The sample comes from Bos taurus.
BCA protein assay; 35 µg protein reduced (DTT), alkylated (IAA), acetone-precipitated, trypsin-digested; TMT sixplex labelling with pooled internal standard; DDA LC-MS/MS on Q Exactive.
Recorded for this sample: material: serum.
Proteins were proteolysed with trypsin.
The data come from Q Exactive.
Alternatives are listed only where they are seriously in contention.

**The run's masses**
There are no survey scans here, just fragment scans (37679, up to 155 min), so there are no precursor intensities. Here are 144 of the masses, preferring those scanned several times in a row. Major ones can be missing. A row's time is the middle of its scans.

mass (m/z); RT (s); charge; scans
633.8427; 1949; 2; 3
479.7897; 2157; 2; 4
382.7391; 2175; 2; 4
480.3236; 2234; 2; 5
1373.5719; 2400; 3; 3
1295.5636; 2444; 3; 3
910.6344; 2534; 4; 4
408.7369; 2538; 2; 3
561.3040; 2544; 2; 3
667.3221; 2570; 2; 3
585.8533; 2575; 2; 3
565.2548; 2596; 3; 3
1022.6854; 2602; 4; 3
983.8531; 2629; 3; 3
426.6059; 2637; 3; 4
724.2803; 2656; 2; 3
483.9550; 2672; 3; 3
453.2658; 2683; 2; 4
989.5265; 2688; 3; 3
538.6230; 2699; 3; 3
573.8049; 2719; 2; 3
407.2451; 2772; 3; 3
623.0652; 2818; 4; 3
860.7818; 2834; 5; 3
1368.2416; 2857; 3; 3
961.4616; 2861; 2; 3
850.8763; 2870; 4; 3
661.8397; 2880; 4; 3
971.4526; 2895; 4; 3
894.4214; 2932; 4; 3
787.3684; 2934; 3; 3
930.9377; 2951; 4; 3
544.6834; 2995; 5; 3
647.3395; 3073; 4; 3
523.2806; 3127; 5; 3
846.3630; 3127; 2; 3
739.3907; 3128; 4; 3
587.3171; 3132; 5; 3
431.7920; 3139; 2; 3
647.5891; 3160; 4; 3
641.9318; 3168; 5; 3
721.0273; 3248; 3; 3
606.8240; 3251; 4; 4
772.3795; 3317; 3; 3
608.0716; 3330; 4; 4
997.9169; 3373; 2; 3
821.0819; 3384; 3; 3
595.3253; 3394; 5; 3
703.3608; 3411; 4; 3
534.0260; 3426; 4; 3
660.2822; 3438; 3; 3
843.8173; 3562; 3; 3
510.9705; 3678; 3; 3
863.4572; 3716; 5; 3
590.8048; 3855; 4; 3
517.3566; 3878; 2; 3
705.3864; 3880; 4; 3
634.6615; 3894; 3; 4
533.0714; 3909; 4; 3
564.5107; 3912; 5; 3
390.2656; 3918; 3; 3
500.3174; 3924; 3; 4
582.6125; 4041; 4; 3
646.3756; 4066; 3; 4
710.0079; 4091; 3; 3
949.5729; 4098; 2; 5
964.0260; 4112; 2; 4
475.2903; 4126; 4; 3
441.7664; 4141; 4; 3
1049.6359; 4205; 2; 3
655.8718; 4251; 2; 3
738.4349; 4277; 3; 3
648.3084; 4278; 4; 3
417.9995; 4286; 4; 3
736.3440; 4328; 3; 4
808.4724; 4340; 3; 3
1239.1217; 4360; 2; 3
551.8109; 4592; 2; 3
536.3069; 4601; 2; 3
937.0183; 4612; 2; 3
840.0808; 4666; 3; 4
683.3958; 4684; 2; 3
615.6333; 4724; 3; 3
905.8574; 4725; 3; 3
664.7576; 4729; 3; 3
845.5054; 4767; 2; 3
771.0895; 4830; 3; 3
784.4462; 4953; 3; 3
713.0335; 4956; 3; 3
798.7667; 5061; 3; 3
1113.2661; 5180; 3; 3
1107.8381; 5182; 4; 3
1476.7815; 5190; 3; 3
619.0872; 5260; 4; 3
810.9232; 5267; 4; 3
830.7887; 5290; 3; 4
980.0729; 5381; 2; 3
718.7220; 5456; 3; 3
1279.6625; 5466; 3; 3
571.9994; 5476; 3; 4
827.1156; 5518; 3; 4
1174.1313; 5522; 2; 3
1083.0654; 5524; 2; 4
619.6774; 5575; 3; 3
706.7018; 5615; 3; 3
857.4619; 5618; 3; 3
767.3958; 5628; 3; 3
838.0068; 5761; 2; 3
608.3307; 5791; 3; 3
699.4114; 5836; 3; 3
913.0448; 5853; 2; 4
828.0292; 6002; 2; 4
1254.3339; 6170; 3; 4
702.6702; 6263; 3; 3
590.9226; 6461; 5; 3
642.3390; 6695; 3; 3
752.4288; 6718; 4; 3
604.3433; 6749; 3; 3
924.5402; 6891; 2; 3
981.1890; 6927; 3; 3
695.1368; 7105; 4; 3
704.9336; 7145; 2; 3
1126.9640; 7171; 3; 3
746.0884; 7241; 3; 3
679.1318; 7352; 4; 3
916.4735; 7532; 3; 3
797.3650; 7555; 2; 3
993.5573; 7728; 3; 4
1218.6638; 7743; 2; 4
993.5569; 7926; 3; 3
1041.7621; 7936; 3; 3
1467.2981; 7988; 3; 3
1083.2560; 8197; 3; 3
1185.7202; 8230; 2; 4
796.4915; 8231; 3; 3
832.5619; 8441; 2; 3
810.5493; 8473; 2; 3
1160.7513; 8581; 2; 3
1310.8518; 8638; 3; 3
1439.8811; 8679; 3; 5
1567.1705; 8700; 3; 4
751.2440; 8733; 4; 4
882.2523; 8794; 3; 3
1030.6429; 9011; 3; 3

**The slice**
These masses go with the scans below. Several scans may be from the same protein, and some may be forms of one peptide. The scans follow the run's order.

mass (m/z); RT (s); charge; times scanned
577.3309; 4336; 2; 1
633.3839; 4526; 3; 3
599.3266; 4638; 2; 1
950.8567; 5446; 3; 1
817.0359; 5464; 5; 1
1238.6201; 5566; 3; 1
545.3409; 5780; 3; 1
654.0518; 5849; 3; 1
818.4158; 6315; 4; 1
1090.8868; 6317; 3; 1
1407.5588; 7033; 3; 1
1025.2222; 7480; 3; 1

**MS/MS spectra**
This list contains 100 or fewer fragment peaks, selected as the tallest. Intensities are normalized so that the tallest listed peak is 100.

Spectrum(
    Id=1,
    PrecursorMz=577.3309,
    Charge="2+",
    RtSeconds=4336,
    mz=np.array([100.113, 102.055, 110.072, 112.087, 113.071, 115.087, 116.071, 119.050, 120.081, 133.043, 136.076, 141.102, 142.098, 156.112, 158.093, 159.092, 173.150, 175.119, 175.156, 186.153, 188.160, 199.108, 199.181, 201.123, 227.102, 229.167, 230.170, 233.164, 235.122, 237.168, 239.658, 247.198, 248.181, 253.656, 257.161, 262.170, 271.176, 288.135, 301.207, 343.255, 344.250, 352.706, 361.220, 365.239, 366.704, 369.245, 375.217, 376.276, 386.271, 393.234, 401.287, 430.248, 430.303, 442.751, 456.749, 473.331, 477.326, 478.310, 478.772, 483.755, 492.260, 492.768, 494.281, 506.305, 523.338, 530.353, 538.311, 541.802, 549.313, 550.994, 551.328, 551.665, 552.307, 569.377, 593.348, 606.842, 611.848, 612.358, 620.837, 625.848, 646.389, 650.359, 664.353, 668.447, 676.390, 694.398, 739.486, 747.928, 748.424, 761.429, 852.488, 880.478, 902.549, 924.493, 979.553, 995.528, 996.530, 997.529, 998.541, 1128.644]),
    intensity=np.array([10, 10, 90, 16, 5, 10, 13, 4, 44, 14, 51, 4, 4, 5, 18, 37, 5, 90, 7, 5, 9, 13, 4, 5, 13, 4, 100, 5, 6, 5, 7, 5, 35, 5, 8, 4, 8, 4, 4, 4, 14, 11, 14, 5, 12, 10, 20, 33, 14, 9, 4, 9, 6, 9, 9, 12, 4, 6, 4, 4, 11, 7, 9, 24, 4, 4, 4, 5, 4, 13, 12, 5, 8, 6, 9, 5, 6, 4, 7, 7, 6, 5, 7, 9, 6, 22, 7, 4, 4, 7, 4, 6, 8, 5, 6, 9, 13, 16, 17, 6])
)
Best hit: [TMT6plex]-YTVTWVR
Conf.: 98%
Alternative assignments: none
From: Ig heavy chain variable region (A0A6B9SBJ6)
Peaks accounted for: 112.087 = imm. R-NH3, 136.076 = imm. Y, 158.093 = y1-NH3, 159.092 = imm. W, 175.119 = y1, 230.170 = intact tag, 257.161 = y2-NH3, 365.239 = a1, 393.234 = b1, 494.281 = b2, 593.348 = b3, 676.390 = b4-H2O, 694.398 = b4, 761.429 = y6, 852.488 = a5, 880.478 = b5, 979.553 = b6

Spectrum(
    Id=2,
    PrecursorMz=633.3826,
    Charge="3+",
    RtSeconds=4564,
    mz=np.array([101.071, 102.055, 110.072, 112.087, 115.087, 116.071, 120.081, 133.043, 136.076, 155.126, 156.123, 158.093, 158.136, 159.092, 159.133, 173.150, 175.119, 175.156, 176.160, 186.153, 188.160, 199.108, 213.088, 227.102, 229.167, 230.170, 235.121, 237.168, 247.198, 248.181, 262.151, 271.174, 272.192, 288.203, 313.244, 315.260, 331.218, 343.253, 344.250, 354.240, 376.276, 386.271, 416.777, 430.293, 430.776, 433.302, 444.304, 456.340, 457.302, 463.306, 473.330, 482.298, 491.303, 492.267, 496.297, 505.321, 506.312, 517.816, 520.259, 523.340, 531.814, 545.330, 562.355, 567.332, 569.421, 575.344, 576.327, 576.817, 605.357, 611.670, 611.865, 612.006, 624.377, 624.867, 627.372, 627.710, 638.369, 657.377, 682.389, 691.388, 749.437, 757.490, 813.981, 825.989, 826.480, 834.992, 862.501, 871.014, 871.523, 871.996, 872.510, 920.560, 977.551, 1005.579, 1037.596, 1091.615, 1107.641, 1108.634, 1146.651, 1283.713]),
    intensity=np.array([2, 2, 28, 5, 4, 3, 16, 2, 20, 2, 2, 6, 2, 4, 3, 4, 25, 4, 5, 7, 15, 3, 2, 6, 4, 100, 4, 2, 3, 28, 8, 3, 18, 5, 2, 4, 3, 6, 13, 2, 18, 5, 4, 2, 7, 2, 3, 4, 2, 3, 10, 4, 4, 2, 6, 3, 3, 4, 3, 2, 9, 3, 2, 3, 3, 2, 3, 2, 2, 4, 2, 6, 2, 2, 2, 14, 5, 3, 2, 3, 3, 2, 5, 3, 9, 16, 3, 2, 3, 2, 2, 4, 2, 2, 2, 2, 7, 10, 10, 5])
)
Best hit: not identified

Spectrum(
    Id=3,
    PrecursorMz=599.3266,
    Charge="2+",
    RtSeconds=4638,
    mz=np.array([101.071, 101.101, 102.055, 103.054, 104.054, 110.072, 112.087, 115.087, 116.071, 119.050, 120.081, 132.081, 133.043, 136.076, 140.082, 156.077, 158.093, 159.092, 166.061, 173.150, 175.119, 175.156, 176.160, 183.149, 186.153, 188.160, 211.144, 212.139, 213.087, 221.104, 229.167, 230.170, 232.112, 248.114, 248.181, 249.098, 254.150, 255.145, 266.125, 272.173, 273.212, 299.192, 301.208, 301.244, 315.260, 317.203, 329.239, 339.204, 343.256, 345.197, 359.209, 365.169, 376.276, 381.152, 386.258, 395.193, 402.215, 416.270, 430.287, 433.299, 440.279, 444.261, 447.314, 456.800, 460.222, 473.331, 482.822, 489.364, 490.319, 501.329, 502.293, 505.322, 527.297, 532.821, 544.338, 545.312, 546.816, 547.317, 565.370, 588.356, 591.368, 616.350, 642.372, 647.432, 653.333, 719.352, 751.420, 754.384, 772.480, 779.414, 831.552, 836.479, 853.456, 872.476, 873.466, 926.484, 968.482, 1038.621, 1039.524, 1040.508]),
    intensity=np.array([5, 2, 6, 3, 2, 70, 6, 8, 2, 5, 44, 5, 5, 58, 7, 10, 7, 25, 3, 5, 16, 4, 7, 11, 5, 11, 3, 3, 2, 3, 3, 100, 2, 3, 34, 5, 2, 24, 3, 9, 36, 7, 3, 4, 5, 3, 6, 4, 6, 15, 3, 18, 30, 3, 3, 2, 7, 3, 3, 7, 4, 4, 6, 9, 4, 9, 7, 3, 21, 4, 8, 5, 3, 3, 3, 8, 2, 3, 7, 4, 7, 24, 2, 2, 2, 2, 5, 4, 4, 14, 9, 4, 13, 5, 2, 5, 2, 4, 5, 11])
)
Best hit: [TMT6plex]-DVTAYFPR
Conf.: 99%
Alternative assignments: none
From: Maltase-glucoamylase (MGAM, A0ABI0NWJ5)
Peaks accounted for: 112.087 = imm. R-NH3, 120.081 = imm. F, 136.076 = imm. Y, 158.093 = y1-NH3, 175.119 = y1, 230.170 = intact tag, 255.145 = y2-NH3, 272.173 = y2, 317.203 = a1, 345.197 = b1, 402.215 = y3-NH3, 416.270 = a2, 444.261 = b2, 527.297 = b3-H2O, 545.312 = b3, 588.356 = a4, 616.350 = b4, 653.333 = y5, 751.420 = a5, 754.384 = y6, 779.414 = b5, 853.456 = y7, 926.484 = b6

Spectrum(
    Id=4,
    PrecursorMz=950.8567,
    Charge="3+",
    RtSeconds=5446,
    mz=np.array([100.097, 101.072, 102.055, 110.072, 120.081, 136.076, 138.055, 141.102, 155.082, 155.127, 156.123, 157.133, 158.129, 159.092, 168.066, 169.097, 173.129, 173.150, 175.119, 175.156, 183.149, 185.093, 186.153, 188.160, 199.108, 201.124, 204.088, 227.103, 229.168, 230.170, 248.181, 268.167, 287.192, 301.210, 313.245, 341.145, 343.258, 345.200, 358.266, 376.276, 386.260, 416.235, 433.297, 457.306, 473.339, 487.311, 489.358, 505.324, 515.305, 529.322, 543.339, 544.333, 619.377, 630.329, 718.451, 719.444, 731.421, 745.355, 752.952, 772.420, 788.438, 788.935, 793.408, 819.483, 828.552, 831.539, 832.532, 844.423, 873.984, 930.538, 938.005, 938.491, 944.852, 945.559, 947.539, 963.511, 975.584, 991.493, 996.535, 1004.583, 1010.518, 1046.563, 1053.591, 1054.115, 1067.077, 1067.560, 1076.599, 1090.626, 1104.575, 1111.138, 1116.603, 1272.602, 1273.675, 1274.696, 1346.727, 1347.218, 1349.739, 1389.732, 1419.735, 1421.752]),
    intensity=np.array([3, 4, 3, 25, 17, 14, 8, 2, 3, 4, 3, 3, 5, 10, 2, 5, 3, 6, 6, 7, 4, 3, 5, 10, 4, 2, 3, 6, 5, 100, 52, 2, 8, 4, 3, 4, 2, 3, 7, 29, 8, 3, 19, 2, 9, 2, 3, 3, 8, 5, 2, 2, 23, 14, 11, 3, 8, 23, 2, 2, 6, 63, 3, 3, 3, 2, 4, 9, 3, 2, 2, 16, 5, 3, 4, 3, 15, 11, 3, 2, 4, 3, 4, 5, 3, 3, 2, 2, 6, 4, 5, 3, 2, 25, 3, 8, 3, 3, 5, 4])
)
Best hit: [TMT6plex]-GVEDDVFIK[TMT6plex]DPSDGSIVWGK[TMT6plex]
Conf.: 99%
Alternative assignments: none
From: Maltase-glucoamylase (MGAM, A0ABI0NWJ5)
Peaks accounted for: 102.055 = imm. E, 120.081 = imm. F, 159.092 = imm. W, 173.129 = internal SI-CO, 185.093 = internal PS, 201.124 = internal SI, 230.170 = intact tag, 287.192 = b1, 358.266 = a2, 376.276 = y1, 386.260 = b2, 433.297 = y2, 487.311 = a3, 515.305 = b3, 619.377 = y3, 630.329 = b4, 718.451 = y4, 731.421 = b9++, 745.355 = b5, 788.935 = b10++, 831.539 = y5, 844.423 = b6, 873.984 = y12++, 930.538 = y13++, 938.491 = b13++, 944.852 = precursor-H2O+++, 975.584 = y7, 991.493 = b7, 1010.518 = b15++, 1053.591 = y15++, 1067.077 = b16++, 1090.626 = y8, 1104.575 = b8, 1116.603 = b17++, 1273.675 = y19-H2O++, 1274.696 = y10, 1389.732 = y11

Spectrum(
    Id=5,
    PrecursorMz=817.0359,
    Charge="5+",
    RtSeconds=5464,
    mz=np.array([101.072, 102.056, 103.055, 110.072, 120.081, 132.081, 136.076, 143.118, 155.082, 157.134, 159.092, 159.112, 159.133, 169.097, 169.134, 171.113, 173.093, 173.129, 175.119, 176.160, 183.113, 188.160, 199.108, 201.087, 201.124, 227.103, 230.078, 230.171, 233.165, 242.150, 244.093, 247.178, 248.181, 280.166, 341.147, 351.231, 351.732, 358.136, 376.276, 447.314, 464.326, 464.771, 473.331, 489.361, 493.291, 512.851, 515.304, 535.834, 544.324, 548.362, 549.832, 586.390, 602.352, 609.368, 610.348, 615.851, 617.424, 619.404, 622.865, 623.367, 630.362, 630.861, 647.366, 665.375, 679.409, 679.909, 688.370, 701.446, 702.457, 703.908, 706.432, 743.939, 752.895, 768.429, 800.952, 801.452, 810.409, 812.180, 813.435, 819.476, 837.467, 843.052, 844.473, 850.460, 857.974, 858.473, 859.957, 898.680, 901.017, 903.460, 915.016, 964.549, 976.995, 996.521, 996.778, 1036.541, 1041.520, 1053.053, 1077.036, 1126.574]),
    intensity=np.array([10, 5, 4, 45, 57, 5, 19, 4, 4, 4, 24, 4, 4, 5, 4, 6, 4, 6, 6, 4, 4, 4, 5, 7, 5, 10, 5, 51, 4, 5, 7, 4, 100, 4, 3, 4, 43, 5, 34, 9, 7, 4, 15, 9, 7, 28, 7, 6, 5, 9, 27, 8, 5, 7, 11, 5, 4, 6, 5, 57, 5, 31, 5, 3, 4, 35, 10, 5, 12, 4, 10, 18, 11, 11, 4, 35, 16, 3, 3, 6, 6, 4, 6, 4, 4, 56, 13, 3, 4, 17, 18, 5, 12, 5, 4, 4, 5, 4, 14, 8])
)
Best hit: [TMT6plex]-K[TMT6plex]DPEGLFLQDNIVAEFSVDENGHM[Oxidation]SATAK[TMT6plex]GR at M+2
Conf.: 75%
Alternative assignments: [TMT6plex]-K[TMT6plex]DPEGLFLQDNIVAEFSVDEN[Deamidated]GHM[Oxidation]SATAK[TMT6plex]GR at M+1 (15%)
From: Retinol-binding protein 4 (RBP4, P18902)
Peaks accounted for under the best match: 101.072 = imm. Q, 102.056 = imm. E, 110.072 = imm. H, 120.081 = imm. F, 175.119 = y1, 230.171 = intact tag, 351.732 = b2++, 358.136 = internal QDN, 493.291 = b5++, 549.832 = b6++, 623.367 = b7++, 679.909 = b8++, 702.457 = b2, 743.939 = b9++, 801.452 = b10++, 858.473 = b11++, 915.016 = b12++, 964.549 = b13++

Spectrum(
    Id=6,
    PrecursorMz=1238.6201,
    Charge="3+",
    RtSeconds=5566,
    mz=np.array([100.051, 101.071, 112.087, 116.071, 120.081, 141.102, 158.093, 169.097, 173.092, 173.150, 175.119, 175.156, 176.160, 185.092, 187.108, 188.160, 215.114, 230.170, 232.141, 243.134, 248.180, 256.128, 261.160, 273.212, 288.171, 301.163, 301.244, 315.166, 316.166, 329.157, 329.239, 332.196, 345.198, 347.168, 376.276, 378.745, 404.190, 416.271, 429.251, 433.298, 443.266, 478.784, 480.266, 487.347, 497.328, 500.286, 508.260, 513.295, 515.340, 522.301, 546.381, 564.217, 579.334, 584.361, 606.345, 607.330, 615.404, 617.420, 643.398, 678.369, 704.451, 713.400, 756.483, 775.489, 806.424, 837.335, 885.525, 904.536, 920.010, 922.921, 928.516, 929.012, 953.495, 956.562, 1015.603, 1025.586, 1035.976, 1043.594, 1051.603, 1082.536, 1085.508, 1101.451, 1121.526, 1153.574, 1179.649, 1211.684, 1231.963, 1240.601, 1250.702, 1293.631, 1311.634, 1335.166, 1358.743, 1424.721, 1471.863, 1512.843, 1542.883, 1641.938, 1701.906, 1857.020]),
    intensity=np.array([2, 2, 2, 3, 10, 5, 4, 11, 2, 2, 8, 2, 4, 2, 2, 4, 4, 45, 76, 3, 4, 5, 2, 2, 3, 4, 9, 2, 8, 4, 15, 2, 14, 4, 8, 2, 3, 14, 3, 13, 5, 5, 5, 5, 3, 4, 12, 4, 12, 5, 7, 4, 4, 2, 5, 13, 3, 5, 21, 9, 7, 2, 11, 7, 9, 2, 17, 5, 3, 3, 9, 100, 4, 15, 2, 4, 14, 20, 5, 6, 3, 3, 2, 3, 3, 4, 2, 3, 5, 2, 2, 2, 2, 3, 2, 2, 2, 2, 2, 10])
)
Best hit: not identified

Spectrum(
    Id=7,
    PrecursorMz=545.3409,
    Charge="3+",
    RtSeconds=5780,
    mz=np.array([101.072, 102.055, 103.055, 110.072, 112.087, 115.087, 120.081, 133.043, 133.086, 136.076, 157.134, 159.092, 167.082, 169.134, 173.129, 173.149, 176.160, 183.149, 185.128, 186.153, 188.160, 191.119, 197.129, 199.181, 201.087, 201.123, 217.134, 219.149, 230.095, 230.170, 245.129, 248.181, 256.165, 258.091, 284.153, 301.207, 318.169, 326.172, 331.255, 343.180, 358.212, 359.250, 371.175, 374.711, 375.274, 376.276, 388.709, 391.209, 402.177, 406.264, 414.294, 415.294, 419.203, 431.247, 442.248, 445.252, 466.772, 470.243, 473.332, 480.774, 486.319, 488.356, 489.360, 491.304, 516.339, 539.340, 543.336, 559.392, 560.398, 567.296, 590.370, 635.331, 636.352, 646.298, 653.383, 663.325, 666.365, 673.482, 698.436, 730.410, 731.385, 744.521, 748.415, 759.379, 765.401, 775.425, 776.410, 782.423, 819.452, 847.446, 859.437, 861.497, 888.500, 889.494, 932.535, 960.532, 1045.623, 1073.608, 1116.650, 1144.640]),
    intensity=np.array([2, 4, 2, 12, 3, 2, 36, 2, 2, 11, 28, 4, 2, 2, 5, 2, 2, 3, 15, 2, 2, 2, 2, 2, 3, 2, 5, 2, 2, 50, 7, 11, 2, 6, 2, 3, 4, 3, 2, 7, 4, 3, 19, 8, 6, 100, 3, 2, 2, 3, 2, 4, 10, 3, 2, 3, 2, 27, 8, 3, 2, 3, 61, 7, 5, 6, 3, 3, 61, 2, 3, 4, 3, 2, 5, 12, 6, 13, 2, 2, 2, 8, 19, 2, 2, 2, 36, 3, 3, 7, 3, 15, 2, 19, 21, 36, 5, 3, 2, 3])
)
Best hit: unassigned

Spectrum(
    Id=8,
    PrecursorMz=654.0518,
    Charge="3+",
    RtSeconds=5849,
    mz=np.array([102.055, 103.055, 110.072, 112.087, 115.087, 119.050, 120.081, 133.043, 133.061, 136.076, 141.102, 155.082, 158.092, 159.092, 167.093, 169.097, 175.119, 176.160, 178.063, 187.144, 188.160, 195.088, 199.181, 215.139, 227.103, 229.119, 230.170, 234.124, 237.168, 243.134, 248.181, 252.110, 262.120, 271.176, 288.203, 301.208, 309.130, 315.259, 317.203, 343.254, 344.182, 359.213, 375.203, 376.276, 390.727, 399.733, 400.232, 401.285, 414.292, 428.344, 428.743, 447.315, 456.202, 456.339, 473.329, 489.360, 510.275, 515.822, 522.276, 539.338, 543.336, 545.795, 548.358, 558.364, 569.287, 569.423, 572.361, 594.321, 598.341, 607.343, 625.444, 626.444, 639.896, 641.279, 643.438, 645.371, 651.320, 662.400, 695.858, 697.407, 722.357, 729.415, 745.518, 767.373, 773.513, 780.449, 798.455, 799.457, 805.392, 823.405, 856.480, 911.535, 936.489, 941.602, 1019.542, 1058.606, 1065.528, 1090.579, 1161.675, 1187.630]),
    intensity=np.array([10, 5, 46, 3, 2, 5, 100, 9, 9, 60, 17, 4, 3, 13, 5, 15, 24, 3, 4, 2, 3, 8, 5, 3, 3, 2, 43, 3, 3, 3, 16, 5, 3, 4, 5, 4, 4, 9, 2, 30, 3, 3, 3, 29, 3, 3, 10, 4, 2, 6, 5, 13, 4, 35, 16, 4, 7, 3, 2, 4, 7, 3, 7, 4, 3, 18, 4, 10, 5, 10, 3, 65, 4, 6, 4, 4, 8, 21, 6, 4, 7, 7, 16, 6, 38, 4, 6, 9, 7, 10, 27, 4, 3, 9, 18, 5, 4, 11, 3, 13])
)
Best hit: [TMT6plex]-LIIGFPAYGHNFILR
Conf.: 99%
Alternative assignments: none
From: Acidic mammalian chitinase (CHIA, Q95M17)
Peaks accounted for: 110.072 = imm. H, 112.087 = imm. R-NH3, 120.081 = imm. F, 136.076 = imm. Y, 141.102 = internal PA-CO, 158.092 = y1-NH3, 167.093 = internal GH-CO, 169.097 = internal PA, 175.119 = y1, 195.088 = internal GH, 230.170 = intact tag, 234.124 = internal NF-CO, 252.110 = internal HN, 262.120 = internal NF, 271.176 = y2-NH3, 288.203 = y2, 309.130 = internal GHN, 315.259 = a1, 343.254 = b1, 375.203 = internal NFI, 400.232 = y6++, 401.285 = y3, 428.344 = a2, 428.743 = y7++, 456.202 = internal GHNF, 456.339 = b2, 510.275 = y8++, 545.795 = y9++, 548.358 = y4, 569.423 = b3, 594.321 = y10++, 626.444 = b4, 645.371 = y5-NH3, 662.400 = y5, 745.518 = a5, 773.513 = b5, 799.457 = y6, 856.480 = y7, 941.602 = b7, 1019.542 = y8, 1090.579 = y9, 1187.630 = y10

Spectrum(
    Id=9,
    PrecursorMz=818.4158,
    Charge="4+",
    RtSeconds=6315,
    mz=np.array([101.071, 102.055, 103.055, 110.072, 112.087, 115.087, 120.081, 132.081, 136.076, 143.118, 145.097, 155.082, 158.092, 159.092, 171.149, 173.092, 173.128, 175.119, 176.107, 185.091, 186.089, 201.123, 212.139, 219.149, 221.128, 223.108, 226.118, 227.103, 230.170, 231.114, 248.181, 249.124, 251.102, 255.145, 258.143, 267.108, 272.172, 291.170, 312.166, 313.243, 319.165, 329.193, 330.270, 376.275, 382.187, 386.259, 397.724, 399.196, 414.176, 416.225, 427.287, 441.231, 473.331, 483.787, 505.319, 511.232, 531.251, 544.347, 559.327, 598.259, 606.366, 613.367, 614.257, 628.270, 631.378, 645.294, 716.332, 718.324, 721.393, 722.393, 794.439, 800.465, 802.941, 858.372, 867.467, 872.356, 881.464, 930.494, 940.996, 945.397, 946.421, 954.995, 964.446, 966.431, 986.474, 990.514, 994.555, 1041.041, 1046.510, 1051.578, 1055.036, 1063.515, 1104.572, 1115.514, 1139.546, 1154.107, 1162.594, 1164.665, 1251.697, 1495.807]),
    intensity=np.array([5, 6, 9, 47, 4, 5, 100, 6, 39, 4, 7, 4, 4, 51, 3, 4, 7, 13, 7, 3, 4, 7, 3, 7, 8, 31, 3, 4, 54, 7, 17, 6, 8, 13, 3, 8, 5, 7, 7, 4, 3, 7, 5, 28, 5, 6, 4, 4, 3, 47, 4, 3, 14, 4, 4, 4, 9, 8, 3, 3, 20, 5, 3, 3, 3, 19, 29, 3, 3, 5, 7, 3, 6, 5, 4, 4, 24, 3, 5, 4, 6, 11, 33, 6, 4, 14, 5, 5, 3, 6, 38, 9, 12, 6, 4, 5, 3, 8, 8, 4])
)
Best hit: SYWK[TMT6plex]SLGISPFHEFAEVVFTANDSGPR
Conf.: 99%
Alternative assignments: none
From: Transthyretin (TTR, O46375)
Peaks accounted for: 102.055 = imm. E, 110.072 = imm. H, 112.087 = imm. R-NH3, 120.081 = imm. F, 136.076 = imm. Y, 145.097 = internal TA-CO, 155.082 = internal GP, 158.092 = y1-NH3, 159.092 = imm. W, 173.092 = internal TA, 173.128 = internal SL-CO, 175.119 = y1, 185.091 = internal SP, 186.089 = internal AN, 201.123 = internal SL, 221.128 = internal FT-CO, 223.108 = a2, 230.170 = intact tag, 231.114 = internal FT-H2O, 249.124 = internal FT, 251.102 = b2, 255.145 = y2-NH3, 258.143 = internal SLG, 267.108 = internal HE, 272.172 = y2, 312.166 = y3-NH3, 329.193 = y3, 382.187 = internal PFH, 397.724 = b4++, 399.196 = y4-NH3, 414.176 = internal FHE, 416.225 = y4, 511.232 = internal PFHE, 531.251 = y5, 544.347 = internal WK[TMT6plex], 613.367 = internal WK[TMT6plex]S-H2O, 628.270 = y6-NH3, 631.378 = internal WK[TMT6plex]S, 645.294 = y6, 716.332 = y7, 794.439 = b4, 881.464 = b5, 954.995 = b14++, 964.446 = y9, 990.514 = b15++, 994.555 = b6, 1051.578 = b7, 1055.036 = b16++, 1063.515 = y10, 1104.572 = b17++, 1154.107 = b18++, 1162.594 = y11, 1164.665 = b8, 1251.697 = b9, 1495.807 = b11

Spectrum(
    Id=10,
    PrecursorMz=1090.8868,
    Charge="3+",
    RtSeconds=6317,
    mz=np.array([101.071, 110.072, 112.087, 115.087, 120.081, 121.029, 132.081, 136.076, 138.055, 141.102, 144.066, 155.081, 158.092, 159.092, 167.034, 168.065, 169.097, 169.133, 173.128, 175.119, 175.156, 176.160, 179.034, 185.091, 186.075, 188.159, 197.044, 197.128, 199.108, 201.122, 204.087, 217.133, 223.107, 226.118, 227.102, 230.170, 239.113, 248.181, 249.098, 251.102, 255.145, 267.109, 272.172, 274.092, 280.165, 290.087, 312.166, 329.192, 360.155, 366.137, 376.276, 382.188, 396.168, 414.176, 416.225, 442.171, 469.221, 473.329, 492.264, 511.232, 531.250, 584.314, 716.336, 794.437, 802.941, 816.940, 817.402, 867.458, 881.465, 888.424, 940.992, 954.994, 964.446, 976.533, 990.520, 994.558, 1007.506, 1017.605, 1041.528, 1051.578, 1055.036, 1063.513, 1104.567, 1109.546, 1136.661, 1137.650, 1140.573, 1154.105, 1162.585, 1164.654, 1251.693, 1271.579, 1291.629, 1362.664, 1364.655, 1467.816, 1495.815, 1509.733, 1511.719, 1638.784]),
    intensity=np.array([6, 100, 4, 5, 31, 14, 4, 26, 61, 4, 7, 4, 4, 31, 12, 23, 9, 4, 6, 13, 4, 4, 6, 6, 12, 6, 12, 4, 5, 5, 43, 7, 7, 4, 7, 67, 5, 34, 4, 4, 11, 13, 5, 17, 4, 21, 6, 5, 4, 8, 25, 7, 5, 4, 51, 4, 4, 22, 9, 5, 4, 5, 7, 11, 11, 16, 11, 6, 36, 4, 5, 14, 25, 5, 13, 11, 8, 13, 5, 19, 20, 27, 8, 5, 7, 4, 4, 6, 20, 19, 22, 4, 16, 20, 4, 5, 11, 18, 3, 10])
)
The same neutral mass as scan 9, at another charge and at about the same time. Recurring here: scan 9's y2, y3, y4, y5, y7, y9, y10 and y11.
Best hit: SYWK[TMT6plex]SLGISPFHEFAEVVFTANDSGPR
Conf.: 99%
Alternative assignments: none
From: Transthyretin (TTR, O46375)
Peaks accounted for: 110.072 = imm. H, 112.087 = imm. R-NH3, 120.081 = imm. F, 136.076 = imm. Y, 155.081 = internal GP, 158.092 = y1-NH3, 159.092 = imm. W, 173.128 = internal SL-CO, 175.119 = y1, 185.091 = internal SP, 201.122 = internal SL, 223.107 = a2, 230.170 = intact tag, 239.113 = internal HE-CO, 249.098 = internal HE-H2O, 251.102 = b2, 255.145 = y2-NH3, 267.109 = internal HE, 272.172 = y2, 312.166 = y3-NH3, 329.192 = y3, 382.188 = internal PFH, 396.168 = internal FHE-H2O, 414.176 = internal FHE, 416.225 = y4, 469.221 = internal SPFH, 511.232 = internal PFHE, 531.250 = y5, 716.336 = y7, 794.437 = b4, 816.940 = b12++, 881.465 = b5, 888.424 = y16++, 954.994 = b14++, 964.446 = y9, 990.520 = b15++, 994.558 = b6, 1051.578 = b7, 1055.036 = b16++, 1063.513 = y10, 1104.567 = b17++, 1136.661 = a8, 1154.105 = b18++, 1162.585 = y11, 1164.654 = b8, 1251.693 = b9, 1291.629 = y12, 1362.664 = y13, 1467.816 = a11, 1495.815 = b11, 1509.733 = y14, 1638.784 = y15

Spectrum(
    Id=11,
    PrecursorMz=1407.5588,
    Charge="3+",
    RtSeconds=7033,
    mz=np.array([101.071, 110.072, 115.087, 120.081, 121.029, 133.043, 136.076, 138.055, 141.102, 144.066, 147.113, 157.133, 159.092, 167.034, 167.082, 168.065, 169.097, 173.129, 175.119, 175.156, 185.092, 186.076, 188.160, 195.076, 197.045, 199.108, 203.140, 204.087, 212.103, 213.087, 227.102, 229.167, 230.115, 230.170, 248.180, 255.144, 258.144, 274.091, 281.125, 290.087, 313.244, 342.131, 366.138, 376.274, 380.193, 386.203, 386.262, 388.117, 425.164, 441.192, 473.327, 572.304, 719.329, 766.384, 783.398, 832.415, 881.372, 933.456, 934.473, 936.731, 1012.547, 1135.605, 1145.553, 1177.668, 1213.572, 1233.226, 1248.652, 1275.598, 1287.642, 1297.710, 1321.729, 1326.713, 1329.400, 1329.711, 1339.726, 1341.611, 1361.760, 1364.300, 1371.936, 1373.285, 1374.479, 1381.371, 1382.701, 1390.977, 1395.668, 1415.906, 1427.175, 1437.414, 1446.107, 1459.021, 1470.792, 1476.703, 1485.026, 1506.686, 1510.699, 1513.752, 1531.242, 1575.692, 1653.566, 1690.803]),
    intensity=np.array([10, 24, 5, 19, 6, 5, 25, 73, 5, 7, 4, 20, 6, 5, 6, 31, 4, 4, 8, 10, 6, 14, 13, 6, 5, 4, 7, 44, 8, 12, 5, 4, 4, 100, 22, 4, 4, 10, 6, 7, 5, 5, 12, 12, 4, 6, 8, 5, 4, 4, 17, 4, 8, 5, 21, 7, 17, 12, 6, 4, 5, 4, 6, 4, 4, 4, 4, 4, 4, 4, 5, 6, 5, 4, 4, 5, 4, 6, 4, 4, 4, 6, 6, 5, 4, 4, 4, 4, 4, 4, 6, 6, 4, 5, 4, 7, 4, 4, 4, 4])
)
Best hit: not identified

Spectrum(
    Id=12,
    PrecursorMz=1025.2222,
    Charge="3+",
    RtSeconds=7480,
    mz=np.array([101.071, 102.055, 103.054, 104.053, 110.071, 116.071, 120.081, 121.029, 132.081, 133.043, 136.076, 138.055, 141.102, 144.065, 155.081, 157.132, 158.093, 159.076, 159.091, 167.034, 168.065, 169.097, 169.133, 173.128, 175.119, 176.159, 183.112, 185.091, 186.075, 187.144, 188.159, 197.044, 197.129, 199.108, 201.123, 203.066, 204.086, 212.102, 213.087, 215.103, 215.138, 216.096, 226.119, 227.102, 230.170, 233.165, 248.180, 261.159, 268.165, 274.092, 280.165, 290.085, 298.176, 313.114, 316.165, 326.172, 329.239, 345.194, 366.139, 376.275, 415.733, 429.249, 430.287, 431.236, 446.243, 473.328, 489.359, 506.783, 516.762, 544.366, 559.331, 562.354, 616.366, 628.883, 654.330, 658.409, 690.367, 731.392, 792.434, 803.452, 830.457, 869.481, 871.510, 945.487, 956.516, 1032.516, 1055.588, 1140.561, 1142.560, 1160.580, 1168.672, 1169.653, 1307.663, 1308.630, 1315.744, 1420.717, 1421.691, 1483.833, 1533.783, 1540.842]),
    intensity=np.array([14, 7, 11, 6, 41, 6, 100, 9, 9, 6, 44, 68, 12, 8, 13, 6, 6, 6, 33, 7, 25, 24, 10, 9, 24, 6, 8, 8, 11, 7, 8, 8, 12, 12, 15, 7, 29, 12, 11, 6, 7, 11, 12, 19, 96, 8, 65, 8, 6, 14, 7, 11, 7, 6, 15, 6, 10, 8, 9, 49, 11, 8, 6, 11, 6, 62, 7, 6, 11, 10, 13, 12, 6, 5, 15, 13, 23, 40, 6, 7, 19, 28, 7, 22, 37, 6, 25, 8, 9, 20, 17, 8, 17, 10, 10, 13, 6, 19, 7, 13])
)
Best hit: [TMT6plex]-VTWDVDSQFLLGPAFLVSPVLEANAR
Conf.: 99%
Alternative assignments: none
From: Maltase-glucoamylase (MGAM, A0ABI0NWJ5)
Peaks accounted for: 101.071 = imm. Q, 102.055 = imm. E, 120.081 = imm. F, 158.093 = y1-NH3, 159.091 = imm. W, 175.119 = y1, 226.119 = internal GPA, 230.170 = intact tag, 268.165 = internal LGP, 316.165 = internal PAF, 329.239 = b1, 429.249 = internal PAFL, 430.287 = b2, 431.236 = y4, 616.366 = b3, 731.392 = b4, 830.457 = b5, 869.481 = y8, 945.487 = b6, 956.516 = y9, 1032.516 = b7, 1055.588 = y10, 1142.560 = b8-H2O, 1160.580 = b8, 1168.672 = y11, 1307.663 = b9, 1315.744 = y12, 1420.717 = b10, 1483.833 = y14, 1540.842 = y15

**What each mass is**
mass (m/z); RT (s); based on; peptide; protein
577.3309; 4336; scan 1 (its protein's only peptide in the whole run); [TMT6plex]-YTVTWVR; Ig heavy chain variable region (A0A6B9SBJ6) (rests on one peptide)
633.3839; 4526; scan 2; unknown; -
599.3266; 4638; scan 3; [TMT6plex]-DVTAYFPR; MGAM
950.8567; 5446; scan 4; [TMT6plex]-GVEDDVFIK[TMT6plex]DPSDGSIVWGK[TMT6plex]; MGAM
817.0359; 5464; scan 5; [TMT6plex]-K[TMT6plex]DPEGLFLQDNIVAEFSVDENGHM[Oxidation]SATAK[TMT6plex]GR at M+2 (uncertain); RBP4
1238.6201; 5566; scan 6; unknown; -
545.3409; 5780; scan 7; unknown; -
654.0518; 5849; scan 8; [TMT6plex]-LIIGFPAYGHNFILR; CHIA
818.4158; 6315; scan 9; SYWK[TMT6plex]SLGISPFHEFAEVVFTANDSGPR; TTR
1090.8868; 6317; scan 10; SYWK[TMT6plex]SLGISPFHEFAEVVFTANDSGPR; TTR
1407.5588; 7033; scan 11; unknown; -
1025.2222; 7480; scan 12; [TMT6plex]-VTWDVDSQFLLGPAFLVSPVLEANAR; MGAM

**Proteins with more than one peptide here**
- Scans 3, 4 and 12: 3 peptides of Maltase-glucoamylase (MGAM, A0ABI0NWJ5). These scans cover residues 1306-1325 and 1618-1651 of its 1850 residues.